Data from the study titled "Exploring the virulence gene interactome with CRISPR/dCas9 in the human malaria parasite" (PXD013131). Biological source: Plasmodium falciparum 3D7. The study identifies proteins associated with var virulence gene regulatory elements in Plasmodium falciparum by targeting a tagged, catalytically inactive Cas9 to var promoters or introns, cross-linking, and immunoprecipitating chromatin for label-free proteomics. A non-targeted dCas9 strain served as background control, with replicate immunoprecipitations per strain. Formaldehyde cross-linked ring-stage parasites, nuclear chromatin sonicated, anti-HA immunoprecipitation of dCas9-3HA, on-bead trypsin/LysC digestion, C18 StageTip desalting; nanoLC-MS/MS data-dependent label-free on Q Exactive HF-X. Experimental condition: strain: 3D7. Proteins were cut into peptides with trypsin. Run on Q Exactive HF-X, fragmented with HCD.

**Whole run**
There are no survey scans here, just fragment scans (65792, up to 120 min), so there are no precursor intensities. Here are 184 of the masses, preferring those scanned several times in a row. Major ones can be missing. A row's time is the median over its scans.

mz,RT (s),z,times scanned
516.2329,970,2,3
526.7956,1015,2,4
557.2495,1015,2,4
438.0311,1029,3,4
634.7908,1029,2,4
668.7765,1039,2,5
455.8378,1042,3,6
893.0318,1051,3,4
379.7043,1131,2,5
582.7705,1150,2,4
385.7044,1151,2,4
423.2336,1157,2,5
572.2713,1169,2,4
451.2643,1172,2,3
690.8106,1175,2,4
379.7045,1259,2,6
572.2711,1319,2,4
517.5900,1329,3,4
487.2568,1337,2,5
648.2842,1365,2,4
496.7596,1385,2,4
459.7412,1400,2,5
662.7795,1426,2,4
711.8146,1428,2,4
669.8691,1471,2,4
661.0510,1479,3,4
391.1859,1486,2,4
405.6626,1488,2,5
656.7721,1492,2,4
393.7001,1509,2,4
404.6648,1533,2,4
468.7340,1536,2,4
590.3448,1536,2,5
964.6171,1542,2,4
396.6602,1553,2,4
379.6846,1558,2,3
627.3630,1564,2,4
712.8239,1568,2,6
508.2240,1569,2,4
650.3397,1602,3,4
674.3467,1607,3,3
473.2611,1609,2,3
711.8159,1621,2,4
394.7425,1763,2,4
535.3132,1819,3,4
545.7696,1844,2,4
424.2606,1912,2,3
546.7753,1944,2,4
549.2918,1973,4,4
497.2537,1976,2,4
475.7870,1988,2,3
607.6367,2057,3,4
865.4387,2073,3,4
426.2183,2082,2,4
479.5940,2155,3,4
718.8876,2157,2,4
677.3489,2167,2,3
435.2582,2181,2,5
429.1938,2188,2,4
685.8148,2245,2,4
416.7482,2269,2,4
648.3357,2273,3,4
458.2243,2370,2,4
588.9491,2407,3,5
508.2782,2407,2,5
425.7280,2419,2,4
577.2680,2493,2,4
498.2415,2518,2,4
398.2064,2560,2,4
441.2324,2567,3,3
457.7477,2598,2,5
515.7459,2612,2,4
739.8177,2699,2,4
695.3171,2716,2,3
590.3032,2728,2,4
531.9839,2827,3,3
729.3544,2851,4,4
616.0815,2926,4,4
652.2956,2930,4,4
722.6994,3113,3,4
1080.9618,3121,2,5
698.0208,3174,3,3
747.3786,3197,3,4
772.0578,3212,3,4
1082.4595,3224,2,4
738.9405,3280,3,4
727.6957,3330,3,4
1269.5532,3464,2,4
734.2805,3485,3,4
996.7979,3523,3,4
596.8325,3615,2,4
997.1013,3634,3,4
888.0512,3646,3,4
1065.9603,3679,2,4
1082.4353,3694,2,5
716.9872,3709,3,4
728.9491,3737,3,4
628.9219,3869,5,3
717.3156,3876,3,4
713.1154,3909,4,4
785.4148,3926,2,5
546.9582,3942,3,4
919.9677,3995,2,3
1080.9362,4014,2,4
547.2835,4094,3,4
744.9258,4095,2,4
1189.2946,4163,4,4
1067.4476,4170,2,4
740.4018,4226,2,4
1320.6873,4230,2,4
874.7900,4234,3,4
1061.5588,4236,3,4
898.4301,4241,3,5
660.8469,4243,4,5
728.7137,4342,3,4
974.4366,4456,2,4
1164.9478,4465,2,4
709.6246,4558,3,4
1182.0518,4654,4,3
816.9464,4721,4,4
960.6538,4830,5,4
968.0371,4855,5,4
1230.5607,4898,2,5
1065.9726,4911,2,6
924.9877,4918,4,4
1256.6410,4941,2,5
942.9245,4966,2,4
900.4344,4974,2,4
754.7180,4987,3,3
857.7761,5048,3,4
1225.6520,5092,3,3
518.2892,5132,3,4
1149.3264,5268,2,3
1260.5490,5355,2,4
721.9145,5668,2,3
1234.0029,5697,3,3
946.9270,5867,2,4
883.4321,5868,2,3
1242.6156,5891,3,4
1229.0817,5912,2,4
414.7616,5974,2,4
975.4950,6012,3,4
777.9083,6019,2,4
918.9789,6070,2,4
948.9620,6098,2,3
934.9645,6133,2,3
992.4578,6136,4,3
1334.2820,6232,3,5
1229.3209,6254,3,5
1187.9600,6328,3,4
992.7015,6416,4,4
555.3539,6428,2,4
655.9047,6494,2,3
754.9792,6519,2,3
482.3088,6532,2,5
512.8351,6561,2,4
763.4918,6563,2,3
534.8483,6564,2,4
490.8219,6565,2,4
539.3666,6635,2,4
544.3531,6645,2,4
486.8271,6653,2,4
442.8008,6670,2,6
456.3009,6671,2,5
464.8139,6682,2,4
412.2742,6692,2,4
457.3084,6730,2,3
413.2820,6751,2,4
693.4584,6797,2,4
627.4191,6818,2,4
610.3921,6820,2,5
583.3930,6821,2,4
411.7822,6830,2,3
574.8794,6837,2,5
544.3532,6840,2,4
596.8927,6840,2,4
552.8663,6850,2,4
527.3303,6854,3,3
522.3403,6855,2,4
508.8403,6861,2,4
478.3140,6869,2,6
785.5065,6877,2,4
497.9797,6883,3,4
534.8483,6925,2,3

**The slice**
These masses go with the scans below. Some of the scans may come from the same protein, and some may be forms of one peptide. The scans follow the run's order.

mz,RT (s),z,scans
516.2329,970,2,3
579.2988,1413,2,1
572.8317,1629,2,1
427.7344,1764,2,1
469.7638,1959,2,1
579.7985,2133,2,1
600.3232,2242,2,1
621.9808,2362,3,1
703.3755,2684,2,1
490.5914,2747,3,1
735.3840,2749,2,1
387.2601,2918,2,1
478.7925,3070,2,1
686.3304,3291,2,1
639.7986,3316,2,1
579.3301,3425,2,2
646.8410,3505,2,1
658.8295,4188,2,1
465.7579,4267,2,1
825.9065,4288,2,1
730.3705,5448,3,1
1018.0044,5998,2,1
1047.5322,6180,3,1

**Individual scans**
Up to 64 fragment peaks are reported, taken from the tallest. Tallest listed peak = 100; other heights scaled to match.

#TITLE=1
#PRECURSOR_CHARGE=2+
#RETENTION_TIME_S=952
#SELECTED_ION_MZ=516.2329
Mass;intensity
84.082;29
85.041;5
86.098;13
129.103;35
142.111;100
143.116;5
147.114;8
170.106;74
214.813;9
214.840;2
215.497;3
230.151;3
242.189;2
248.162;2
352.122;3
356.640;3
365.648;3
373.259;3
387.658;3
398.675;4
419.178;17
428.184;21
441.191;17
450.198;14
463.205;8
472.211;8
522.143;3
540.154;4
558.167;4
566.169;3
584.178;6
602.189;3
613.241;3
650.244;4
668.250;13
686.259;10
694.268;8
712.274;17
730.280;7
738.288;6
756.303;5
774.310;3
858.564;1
Sequence: no reliable match

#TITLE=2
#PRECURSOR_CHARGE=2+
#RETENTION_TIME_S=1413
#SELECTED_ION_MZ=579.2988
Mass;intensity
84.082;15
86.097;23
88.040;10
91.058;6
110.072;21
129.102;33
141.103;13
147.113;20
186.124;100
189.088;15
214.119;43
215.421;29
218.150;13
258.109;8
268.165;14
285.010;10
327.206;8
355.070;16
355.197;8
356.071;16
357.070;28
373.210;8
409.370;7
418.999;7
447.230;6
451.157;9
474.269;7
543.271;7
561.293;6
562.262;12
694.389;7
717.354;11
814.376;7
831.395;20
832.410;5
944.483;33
Sequence: NVINNENNVK (confidence 90%)
Assignments: 84.082 is immonium K-NH3, 86.097 is immonium L/I, 129.102 is y1-H2O, 147.113 is y1, 186.124 is a2, 214.119 is b2, 327.206 is b3, 474.269 is y4, 717.354 is y6, 814.376 is y7-NH3, 831.395 is y7, 944.483 is y8

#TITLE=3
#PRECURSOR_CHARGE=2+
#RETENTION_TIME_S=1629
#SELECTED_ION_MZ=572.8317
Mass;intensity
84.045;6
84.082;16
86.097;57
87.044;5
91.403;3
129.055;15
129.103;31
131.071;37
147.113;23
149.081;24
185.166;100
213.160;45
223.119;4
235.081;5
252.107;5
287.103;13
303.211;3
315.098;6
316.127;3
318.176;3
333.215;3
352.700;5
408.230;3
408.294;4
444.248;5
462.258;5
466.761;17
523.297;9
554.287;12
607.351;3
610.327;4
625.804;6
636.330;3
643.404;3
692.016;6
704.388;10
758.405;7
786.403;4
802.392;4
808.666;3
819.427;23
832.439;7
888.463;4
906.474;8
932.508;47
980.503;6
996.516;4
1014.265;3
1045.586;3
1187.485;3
Sequence: VIIDNKESVK (confidence 99%)
Assignments: 84.045 is immonium E-H2O, 84.082 is immonium K-NH3, 86.097 is immonium L/I, 129.103 is y1-H2O, 147.113 is y1, 185.166 is a2, 213.160 is b2, 333.215 is y3, 352.700 is y6^2+, 444.248 is y4-H2O, 462.258 is y4, 466.761 is y8^2+, 523.297 is y9^2+, 704.388 is y6, 802.392 is y7-NH3, 819.427 is y7, 932.508 is y8, 1045.586 is y9

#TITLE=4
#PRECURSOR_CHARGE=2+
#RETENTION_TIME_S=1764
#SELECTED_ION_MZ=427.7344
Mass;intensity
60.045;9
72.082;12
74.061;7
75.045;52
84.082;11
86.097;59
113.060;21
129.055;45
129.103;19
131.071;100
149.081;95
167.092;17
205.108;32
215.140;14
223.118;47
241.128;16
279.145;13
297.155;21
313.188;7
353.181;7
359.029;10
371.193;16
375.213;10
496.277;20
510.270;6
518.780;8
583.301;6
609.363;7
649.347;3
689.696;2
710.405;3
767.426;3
Sequence: SGTITTFK (confidence 99%)
Assignments: 60.045 is a1, 74.061 is immonium T, 84.082 is immonium K-NH3, 86.097 is immonium L/I, 129.103 is y1-H2O, 375.213 is y7-H2O^2+, 496.277 is y4, 609.363 is y5, 710.405 is y6, 767.426 is y7

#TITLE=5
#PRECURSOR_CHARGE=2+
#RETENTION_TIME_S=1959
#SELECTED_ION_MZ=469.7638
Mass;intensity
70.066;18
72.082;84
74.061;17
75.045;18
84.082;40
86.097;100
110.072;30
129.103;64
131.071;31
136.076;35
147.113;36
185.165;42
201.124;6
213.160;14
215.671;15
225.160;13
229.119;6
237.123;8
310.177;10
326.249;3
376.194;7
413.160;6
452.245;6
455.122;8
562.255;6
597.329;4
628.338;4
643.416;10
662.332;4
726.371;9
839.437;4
Sequence: VIESSIYK (confidence 98%)
Assignments: 72.082 is immonium V, 84.082 is immonium K-NH3, 86.097 is immonium L/I, 129.103 is y1-H2O, 136.076 is immonium Y, 147.113 is y1, 185.165 is a2, 201.124 is internal SI, 213.160 is b2, 310.177 is y2, 597.329 is y5, 726.371 is y6, 839.437 is y7

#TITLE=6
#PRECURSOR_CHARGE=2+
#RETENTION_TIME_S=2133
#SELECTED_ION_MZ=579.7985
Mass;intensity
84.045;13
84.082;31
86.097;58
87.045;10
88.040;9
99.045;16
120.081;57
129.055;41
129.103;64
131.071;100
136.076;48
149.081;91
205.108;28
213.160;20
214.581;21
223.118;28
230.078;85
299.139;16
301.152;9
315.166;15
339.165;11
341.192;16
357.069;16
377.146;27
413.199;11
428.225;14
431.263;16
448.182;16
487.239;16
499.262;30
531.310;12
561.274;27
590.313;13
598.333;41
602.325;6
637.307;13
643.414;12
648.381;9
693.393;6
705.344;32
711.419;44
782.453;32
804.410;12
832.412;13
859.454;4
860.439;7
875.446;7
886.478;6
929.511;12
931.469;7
Sequence: DNFALVASHGK (confidence 99%)
Assignments: 84.082 is immonium K-NH3, 86.097 is immonium L/I, 88.040 is a1, 120.081 is immonium F, 129.103 is y1-H2O, 230.078 is b2, 341.192 is y3, 377.146 is b3, 428.225 is y4, 431.263 is internal FALV, 448.182 is b4, 499.262 is y5, 561.274 is b5, 598.333 is y6, 693.393 is y7-H2O, 711.419 is y7, 782.453 is y8, 929.511 is y9

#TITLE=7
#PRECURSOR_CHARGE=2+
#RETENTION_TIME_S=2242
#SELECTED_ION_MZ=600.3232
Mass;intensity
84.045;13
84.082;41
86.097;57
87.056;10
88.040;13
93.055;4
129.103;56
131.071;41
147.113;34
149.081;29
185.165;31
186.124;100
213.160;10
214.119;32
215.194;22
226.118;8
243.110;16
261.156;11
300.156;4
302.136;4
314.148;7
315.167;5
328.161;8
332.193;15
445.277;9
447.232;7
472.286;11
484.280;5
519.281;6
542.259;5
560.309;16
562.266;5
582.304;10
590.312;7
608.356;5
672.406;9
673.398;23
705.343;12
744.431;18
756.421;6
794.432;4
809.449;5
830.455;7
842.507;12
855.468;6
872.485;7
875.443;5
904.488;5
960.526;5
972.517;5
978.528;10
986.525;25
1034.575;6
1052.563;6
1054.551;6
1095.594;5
Sequence: NVNQAIDIANK (confidence 99%)
Assignments: 84.045 is immonium Q-NH3, 84.082 is immonium K-NH3, 86.097 is immonium L/I, 87.056 is a1, 88.040 is immonium D, 129.103 is y1-H2O, 147.113 is y1, 186.124 is a2, 214.119 is b2, 243.110 is internal NQ, 261.156 is y2, 300.156 is internal AID, 314.148 is internal NQA, 315.167 is y3-NH3, 328.161 is b3, 332.193 is y3, 445.277 is y4, 560.309 is y5, 673.398 is y6, 744.431 is y7, 855.468 is y8-NH3, 872.485 is y8, 986.525 is y9

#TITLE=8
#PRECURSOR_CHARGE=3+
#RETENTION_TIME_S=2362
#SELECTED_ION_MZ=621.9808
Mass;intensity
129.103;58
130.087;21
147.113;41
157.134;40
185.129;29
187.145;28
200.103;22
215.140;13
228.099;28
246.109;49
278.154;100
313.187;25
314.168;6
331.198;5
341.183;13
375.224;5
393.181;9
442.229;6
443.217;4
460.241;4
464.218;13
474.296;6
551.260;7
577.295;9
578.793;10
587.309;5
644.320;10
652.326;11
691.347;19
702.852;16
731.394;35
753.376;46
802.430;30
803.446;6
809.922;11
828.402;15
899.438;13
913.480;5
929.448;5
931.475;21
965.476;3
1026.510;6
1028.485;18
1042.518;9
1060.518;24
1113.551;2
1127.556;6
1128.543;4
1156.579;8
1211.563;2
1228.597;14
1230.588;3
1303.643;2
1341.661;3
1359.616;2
Sequence: SGTITTFKEAHNIADMK (confidence 99%)
Assignments: 129.103 is y1-H2O, 130.087 is y1-NH3, 147.113 is y1, 157.134 is internal IA-CO, 185.129 is internal IA, 187.145 is internal TI-CO, 215.140 is internal TI, 228.099 is b3-H2O, 246.109 is b3, 278.154 is y2, 341.183 is b4-H2O, 393.181 is y3, 442.229 is b5-H2O, 460.241 is b5, 464.218 is y4, 578.793 is y10^2+, 644.320 is b12^2+, 652.326 is y11^2+, 691.347 is y6, 702.852 is y12^2+, 753.376 is y13^2+, 809.922 is y14^2+, 828.402 is y7, 899.438 is y8, 1028.485 is y9, 1156.579 is y10, 1303.643 is y11

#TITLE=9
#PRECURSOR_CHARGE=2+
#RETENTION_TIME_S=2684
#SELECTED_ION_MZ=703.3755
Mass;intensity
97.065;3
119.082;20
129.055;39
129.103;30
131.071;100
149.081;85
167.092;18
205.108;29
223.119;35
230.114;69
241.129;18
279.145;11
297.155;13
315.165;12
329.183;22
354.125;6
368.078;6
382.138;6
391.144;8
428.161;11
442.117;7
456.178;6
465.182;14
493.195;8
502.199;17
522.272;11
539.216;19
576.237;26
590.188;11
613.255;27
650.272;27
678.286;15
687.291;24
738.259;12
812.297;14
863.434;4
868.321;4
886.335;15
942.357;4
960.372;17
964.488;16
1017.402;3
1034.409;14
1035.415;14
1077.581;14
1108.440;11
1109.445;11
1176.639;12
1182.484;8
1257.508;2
Sequence: TQVLTQNVNFNK (confidence 90%)
Assignments: 129.103 is y1-H2O, 230.114 is b2, 329.183 is b3, 522.272 is y4, 863.434 is y7, 964.488 is y8, 1077.581 is y9, 1176.639 is y10

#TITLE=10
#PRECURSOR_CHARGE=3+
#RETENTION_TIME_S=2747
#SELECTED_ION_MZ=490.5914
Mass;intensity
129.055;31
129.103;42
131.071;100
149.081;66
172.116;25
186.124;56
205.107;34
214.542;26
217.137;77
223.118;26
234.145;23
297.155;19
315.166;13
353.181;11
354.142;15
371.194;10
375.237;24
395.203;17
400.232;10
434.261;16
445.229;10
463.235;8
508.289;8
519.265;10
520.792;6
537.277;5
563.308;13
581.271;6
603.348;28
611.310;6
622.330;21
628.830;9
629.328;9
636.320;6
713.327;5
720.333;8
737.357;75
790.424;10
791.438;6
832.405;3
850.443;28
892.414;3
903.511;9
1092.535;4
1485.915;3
Sequence: NVTDHINIESISK (confidence 99%)
Assignments: 129.103 is y1-H2O, 186.124 is a2, 234.145 is y2, 297.155 is b3-H2O, 315.166 is b3, 434.261 is y4, 445.229 is b8-H2O^2+, 520.792 is y9^2+, 563.308 is y5, 628.830 is y11^2+, 629.328 is y11^2+ 13C, 790.424 is y7, 903.511 is y8

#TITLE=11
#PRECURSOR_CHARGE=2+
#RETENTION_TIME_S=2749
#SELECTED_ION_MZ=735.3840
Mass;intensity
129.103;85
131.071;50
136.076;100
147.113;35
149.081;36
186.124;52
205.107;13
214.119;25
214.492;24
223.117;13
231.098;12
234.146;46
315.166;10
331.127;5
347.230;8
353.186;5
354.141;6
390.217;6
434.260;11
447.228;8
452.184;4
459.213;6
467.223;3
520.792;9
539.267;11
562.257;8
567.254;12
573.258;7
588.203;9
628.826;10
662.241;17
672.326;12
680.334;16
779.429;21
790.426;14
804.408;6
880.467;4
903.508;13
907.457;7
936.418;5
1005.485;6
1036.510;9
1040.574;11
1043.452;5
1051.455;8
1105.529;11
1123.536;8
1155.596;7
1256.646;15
The same neutral mass as scan 10, at another charge and at about the same time. The peaks in common include that scan's b3, y2, y4, y7, y8, y9^2+ and y11^2+.
Sequence: NVTDHINIESISK (confidence 99%)
Assignments: 129.103 is y1-H2O, 147.113 is y1, 186.124 is a2, 214.119 is b2, 234.146 is y2, 315.166 is b3, 347.230 is y3, 354.141 is internal TDH, 434.260 is y4, 467.223 is internal TDHI, 520.792 is y9^2+, 567.254 is b5, 628.826 is y11^2+, 680.334 is b6, 790.426 is y7, 903.508 is y8, 907.457 is b8, 1036.510 is b9, 1040.574 is y9, 1105.529 is b10-H2O, 1123.536 is b10, 1155.596 is y10, 1256.646 is y11

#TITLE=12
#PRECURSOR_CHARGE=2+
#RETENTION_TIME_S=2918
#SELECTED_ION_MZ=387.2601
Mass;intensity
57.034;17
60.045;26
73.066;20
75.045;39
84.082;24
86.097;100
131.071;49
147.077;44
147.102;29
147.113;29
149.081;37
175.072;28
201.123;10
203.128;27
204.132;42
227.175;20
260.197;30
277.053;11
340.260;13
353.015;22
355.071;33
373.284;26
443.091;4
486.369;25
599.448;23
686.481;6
Sequence: SSLLLLK (confidence 35%); alternatively SSILLLK (confidence 30%); alternatively SSIILIK (confidence 30%)
Assignments, assuming the first: 60.045 is a1, 84.082 is immonium K-NH3, 86.097 is immonium L/I, 147.077 is a2, 147.113 is y1, 175.072 is b2, 201.123 is internal SL, 227.175 is internal LL, 260.197 is y2, 340.260 is internal LLL, 373.284 is y3, 486.369 is y4, 599.448 is y5, 686.481 is y6

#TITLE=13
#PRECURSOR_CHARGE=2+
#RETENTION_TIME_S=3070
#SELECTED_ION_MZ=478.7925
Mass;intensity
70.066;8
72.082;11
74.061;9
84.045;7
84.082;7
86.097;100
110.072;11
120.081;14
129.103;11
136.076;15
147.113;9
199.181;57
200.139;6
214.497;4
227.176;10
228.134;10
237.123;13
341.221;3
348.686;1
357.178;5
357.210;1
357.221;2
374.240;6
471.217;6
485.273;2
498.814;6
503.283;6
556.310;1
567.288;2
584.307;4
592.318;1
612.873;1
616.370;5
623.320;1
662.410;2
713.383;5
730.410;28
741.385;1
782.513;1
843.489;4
Sequence: LINLENIK (confidence 95%)
Assignments: 84.045 is immonium E-H2O, 84.082 is immonium K-NH3, 86.097 is immonium L/I, 129.103 is y1-H2O, 147.113 is y1, 199.181 is a2, 200.139 is internal IN-CO, 227.176 is b2, 228.134 is internal IN, 341.221 is b3, 357.178 is internal NLE, 357.210 is y3-NH3, 374.240 is y3, 471.217 is internal NLEN, 485.273 is y4-H2O, 503.283 is y4, 616.370 is y5, 713.383 is y6-NH3, 730.410 is y6, 843.489 is y7

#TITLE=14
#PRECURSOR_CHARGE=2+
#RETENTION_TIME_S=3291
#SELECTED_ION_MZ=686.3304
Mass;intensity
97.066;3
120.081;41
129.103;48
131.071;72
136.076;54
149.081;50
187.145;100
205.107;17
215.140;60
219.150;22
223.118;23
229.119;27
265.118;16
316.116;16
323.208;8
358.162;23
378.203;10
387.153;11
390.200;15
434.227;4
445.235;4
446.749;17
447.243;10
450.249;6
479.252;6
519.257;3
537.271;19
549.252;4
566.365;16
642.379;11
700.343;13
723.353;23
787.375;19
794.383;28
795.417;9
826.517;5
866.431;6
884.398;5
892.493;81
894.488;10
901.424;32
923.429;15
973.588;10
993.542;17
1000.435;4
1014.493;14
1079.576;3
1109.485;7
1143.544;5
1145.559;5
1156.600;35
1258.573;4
Sequence: LDELNSSYFQR (confidence 99%)
Assignments: 120.081 is immonium F, 136.076 is immonium Y, 229.119 is b2, 358.162 is b3, 450.249 is y3, 700.343 is y5, 787.375 is y6, 884.398 is y7-NH3, 901.424 is y7, 1143.544 is y9, 1258.573 is y10
Further peaks fit a co-eluting peptide: TIYTPGSTVLYR/2 at m/z 685.87, with 215.140 is b2, 378.203 is b3, 479.252 is b4, 892.493 is y8, 993.542 is y9, 1156.600 is y10

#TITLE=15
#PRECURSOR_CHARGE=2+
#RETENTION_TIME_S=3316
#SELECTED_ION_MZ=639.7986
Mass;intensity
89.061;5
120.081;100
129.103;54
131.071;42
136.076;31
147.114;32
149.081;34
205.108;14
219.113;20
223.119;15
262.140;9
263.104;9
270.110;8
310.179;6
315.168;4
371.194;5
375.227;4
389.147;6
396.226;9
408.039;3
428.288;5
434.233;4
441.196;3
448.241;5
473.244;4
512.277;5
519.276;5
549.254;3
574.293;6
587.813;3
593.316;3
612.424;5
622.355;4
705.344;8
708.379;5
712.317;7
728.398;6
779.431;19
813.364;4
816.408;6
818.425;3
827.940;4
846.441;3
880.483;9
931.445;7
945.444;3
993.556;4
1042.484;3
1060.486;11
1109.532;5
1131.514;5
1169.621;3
Sequence: FAEDIETYYK (confidence 99%)
Assignments: 120.081 is immonium F, 129.103 is y1-H2O, 136.076 is immonium Y, 147.114 is y1, 219.113 is b2, 310.179 is y2, 473.244 is y3, 574.293 is y4, 816.408 is y6, 931.445 is y7, 1042.484 is y8-H2O, 1060.486 is y8, 1131.514 is y9

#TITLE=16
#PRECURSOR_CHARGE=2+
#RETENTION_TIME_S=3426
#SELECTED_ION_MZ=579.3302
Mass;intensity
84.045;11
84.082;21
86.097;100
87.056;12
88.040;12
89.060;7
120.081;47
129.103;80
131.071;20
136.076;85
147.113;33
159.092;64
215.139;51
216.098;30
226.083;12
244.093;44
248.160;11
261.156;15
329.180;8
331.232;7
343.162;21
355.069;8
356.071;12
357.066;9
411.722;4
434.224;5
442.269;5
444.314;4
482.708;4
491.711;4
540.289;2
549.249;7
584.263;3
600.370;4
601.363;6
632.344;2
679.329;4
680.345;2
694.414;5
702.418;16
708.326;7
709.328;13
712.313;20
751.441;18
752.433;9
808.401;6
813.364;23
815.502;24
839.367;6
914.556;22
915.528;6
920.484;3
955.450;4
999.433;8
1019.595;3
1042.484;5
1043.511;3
Sequence: NEVLTNLLNK (confidence 99%)
Assignments: 84.045 is immonium E-H2O, 84.082 is immonium K-NH3, 86.097 is immonium L/I, 87.056 is a1, 129.103 is y1-H2O, 147.113 is y1, 216.098 is a2, 226.083 is b2-H2O, 244.093 is b2, 261.156 is y2, 329.180 is internal LTN, 343.162 is b3, 442.269 is internal LTNL, 601.363 is y5, 702.418 is y6, 815.502 is y7

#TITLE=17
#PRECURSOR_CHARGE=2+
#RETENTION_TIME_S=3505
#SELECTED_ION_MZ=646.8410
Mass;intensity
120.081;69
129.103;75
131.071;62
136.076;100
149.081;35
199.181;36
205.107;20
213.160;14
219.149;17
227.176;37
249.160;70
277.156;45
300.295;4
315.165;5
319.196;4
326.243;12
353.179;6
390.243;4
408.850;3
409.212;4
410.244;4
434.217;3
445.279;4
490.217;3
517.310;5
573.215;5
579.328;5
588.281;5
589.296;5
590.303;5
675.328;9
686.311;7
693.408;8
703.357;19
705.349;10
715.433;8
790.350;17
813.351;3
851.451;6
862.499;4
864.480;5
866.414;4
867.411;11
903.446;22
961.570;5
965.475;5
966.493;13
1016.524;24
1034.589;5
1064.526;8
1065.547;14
Sequence: YIIIDDDNIAK (confidence 99%)
Assignments: 129.103 is y1-H2O, 136.076 is immonium Y, 249.160 is a2, 277.156 is b2, 390.243 is b3, 445.279 is y4, 675.328 is y6, 790.350 is y7, 903.446 is y8, 1016.524 is y9

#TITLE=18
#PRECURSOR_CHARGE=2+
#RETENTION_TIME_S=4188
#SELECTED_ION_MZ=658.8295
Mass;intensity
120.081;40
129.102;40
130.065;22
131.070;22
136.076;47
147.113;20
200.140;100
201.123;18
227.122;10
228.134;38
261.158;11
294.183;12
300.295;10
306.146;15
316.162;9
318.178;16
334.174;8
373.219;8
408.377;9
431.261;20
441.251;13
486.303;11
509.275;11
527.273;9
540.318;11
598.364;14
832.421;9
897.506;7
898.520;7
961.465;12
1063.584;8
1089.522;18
Sequence: NIQEYEVFFK (confidence 99%)
Assignments: 120.081 is immonium F, 129.102 is y1-H2O, 136.076 is immonium Y, 147.113 is y1, 200.140 is a2, 228.134 is b2, 294.183 is y2, 441.251 is y3, 540.318 is y4, 832.421 is y6, 961.465 is y7, 1089.522 is y8

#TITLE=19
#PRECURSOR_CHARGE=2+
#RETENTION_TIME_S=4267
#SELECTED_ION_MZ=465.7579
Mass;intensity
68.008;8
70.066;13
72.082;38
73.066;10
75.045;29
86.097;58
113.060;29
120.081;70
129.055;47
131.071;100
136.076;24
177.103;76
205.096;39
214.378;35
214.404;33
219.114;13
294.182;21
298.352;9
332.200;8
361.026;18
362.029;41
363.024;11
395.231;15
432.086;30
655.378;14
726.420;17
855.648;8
Sequence: GFAFITFK (confidence 95%)
Assignments: 86.097 is immonium L/I, 120.081 is immonium F, 177.103 is a2, 205.096 is b2, 294.182 is y2, 332.200 is internal AFI, 395.231 is y3, 655.378 is y5, 726.420 is y6

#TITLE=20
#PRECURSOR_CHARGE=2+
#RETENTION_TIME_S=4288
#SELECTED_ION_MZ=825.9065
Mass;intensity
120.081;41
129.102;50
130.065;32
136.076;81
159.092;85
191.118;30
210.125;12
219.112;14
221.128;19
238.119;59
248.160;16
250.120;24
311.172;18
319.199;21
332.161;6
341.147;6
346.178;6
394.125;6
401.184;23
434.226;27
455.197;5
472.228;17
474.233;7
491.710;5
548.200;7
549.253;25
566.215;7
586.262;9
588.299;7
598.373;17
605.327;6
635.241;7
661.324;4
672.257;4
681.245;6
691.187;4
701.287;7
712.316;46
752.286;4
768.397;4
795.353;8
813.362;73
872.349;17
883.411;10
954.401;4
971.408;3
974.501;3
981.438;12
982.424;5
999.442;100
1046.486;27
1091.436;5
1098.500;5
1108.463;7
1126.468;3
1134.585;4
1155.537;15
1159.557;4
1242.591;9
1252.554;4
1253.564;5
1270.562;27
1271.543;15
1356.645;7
Sequence: KYLYEGEYPVNYL (confidence 90%)
Assignments: 136.076 is immonium Y, 588.299 is y5-NH3, 605.327 is y5, 768.397 is y6, 883.411 is b7, 1046.486 is b8, 1242.591 is b10, 1356.645 is b11

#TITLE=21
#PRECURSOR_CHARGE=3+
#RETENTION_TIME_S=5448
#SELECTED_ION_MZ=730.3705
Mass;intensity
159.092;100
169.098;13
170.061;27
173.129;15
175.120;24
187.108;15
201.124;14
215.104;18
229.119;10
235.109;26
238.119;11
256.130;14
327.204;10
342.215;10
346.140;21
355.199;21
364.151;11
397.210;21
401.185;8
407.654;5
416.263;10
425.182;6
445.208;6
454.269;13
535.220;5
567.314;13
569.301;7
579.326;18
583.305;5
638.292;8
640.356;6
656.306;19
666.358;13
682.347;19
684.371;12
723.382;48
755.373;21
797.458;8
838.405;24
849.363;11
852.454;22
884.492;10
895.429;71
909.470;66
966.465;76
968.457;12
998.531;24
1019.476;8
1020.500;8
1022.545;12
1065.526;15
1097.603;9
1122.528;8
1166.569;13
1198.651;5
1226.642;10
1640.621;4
Sequence: YNEQSQVIGFLGGIDGLYSK as its M+1 isotope (confidence 99%)
Assignments: 397.210 is y3, 535.220 is b4, 567.314 is y5, 682.347 is y6, 849.363 is b7, 852.454 is y8, 909.470 is y9, 1019.476 is b9, 1022.545 is y10, 1166.569 is b10, 1226.642 is y12

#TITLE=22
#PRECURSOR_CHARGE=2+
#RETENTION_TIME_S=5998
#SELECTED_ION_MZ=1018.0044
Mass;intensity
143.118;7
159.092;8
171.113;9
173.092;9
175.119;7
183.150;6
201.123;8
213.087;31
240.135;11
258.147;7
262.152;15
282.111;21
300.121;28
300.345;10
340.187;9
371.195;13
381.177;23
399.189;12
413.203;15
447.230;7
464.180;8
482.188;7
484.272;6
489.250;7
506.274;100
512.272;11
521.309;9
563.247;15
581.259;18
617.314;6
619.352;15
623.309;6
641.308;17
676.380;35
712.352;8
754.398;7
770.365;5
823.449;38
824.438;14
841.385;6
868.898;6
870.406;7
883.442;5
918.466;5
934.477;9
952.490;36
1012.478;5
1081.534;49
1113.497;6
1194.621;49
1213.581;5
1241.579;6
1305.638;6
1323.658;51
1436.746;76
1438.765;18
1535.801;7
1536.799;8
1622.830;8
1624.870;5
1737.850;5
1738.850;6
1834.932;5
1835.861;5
Sequence: EAPDSVLELEEFGLPFSR (confidence 99%)
Assignments: 143.118 is internal GL-CO, 171.113 is internal GL, 173.092 is a2, 175.119 is y1, 213.087 is internal PD, 262.152 is y2, 282.111 is internal PDS-H2O, 300.121 is internal PDS, 399.189 is internal PDSV, 482.188 is b5-H2O, 489.250 is y4-NH3, 506.274 is y4, 512.272 is internal PDSVL, 581.259 is b6-H2O, 619.352 is y5, 676.380 is y6, 712.352 is b7, 823.449 is y7, 934.477 is y8-H2O, 952.490 is y8, 1081.534 is y9, 1194.621 is y10, 1305.638 is y11-H2O, 1323.658 is y11, 1436.746 is y12, 1535.801 is y13, 1536.799 is y13 13C, 1622.830 is y14, 1834.932 is y16

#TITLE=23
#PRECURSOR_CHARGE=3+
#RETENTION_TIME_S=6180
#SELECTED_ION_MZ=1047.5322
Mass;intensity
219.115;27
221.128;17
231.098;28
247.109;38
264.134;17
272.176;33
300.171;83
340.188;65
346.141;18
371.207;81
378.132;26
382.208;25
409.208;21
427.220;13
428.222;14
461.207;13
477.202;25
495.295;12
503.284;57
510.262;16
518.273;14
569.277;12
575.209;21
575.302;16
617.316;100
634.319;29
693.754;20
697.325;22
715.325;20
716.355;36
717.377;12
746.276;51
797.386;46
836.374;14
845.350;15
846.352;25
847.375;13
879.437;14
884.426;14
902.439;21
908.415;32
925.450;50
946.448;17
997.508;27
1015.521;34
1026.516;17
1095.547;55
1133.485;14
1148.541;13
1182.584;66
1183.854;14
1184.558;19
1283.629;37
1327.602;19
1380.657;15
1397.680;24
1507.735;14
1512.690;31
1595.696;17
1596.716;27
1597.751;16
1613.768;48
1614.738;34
Sequence: IWAFGPETIGP(ox)NLLTDNTSGIQYMNEIK as its M+2 isotope (confidence 85%)
Assignments: 219.115 is internal AF, 231.098 is internal ET, 272.176 is a2, 300.171 is b2, 371.207 is b3, 503.284 is y4, 518.273 is b4, 575.302 is b5, 634.319 is y5, 797.386 is y6, 884.426 is b8-H2O, 902.439 is b8, 908.415 is y7-NH3, 925.450 is y7, 997.508 is b9-H2O, 1015.521 is b9, 1095.547 is y9, 1182.584 is y10, 1283.629 is y11, 1380.657 is y12-NH3, 1397.680 is y12, 1512.690 is y13, 1596.716 is y14-NH3, 1613.768 is y14

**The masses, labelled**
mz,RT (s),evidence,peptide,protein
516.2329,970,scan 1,not assigned,-
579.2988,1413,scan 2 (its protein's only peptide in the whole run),NVINNENNVK,Uncharacterized protein (A0A143ZYA5) (rests on one peptide)
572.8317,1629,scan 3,VIIDNKESVK,Eukaryotic translation initiation factor 3 subunit M (Q8I1Q5)
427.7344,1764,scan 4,SGTITTFK,Elongation factor 2 (Q8IKW5)
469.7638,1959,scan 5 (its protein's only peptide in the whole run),VIESSIYK,Uncharacterized protein (Q8IEG2) (rests on one peptide)
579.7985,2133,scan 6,DNFALVASHGK,Malate:quinone oxidoreductase (C6KT09)
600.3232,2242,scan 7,NVNQAIDIANK,carbamoyl-phosphate synthase (ammonia) (Q8IEN3)
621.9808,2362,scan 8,SGTITTFKEAHNIADMK,Elongation factor 2 (Q8IKW5)
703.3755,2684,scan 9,TQVLTQNVNFNK,"Succinate dehydrogenase [ubiquinone] flavoprotein subunit, mitochondrial (Q8IJ66)"
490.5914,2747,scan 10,NVTDHINIESISK,Uncharacterized protein (Q8IB63)
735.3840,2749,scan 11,NVTDHINIESISK,Uncharacterized protein (Q8IB63)
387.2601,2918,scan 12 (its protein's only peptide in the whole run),SSLLLLK (I or L uncertain),Uncharacterized protein (C0H4L9) (rests on one peptide)
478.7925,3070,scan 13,LINLENIK,Uncharacterized protein (Q8IB63)
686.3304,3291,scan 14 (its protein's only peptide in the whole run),LDELNSSYFQR,"Protein phosphatase PPM8, putative (Q8II13) (rests on one peptide)"
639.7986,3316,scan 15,FAEDIETYYK,"Bromodomain protein, putative (Q8IK82)"
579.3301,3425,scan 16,NEVLTNLLNK,"Bromodomain protein, putative (Q8IK82)"
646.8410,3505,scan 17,YIIIDDDNIAK,Probable ATP-dependent 6-phosphofructokinase (Q8I2Z8)
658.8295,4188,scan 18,NIQEYEVFFK,Eukaryotic translation initiation factor 3 subunit M (Q8I1Q5)
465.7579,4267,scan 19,GFAFITFK,"U4/U6 snRNA-associated-splicing factor, putative (Q8I2U4)"
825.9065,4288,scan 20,KYLYEGEYPVNYL,Malate:quinone oxidoreductase (C6KT09)
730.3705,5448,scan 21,YNEQSQVIGFLGGIDGLYSK as its M+1 isotope,Probable ATP-dependent 6-phosphofructokinase (Q8I2Z8)
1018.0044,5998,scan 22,EAPDSVLELEEFGLPFSR,"Succinate dehydrogenase [ubiquinone] flavoprotein subunit, mitochondrial (Q8IJ66)"
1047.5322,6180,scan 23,IWAFGPETIGP(ox)NLLTDNTSGIQYMNEIK as its M+2 isotope,Elongation factor 2 (Q8IKW5)

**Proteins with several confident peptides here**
- Scans 3 and 18: 2 peptides of Eukaryotic translation initiation factor 3 subunit M (PF3D7_0418200, Q8I1Q5). These scans cover residues 32-41 and 88-97 of its 429 residues.
- Scans 4, 8 and 23: 3 peptides of Elongation factor 2 (PF3D7_1451100, Q8IKW5). These scans cover residues 456-472 and 623-650 of its 832 residues.
- Scans 6 and 20: 2 peptides of Malate:quinone oxidoreductase (PF3D7_0616800, C6KT09). These scans cover residues 106-116 and 509-521 of its 521 residues.
- Scans 9 and 22: 2 peptides of Succinate dehydrogenase [ubiquinone] flavoprotein subunit, mitochondrial (PF3D7_1034400, Q8IJ66). These scans cover residues 117-134 and 392-403 of its 631 residues.
- Scans 10, 11 and 13: 2 peptides of Uncharacterized protein (PF3D7_0822900, Q8IB63). These scans cover residues 791-798 and 814-826 of its 1176 residues.
- Scans 15 and 16: 2 peptides of Bromodomain protein, putative (PF3D7_1475600, Q8IK82). These scans cover residues 18-27 and 101-110 of its 729 residues.
- Scans 17 and 21: 2 peptides of Probable ATP-dependent 6-phosphofructokinase (PF3D7_0915400, Q8I2Z8). These scans cover residues 208-227 and 897-907 of its 1418 residues.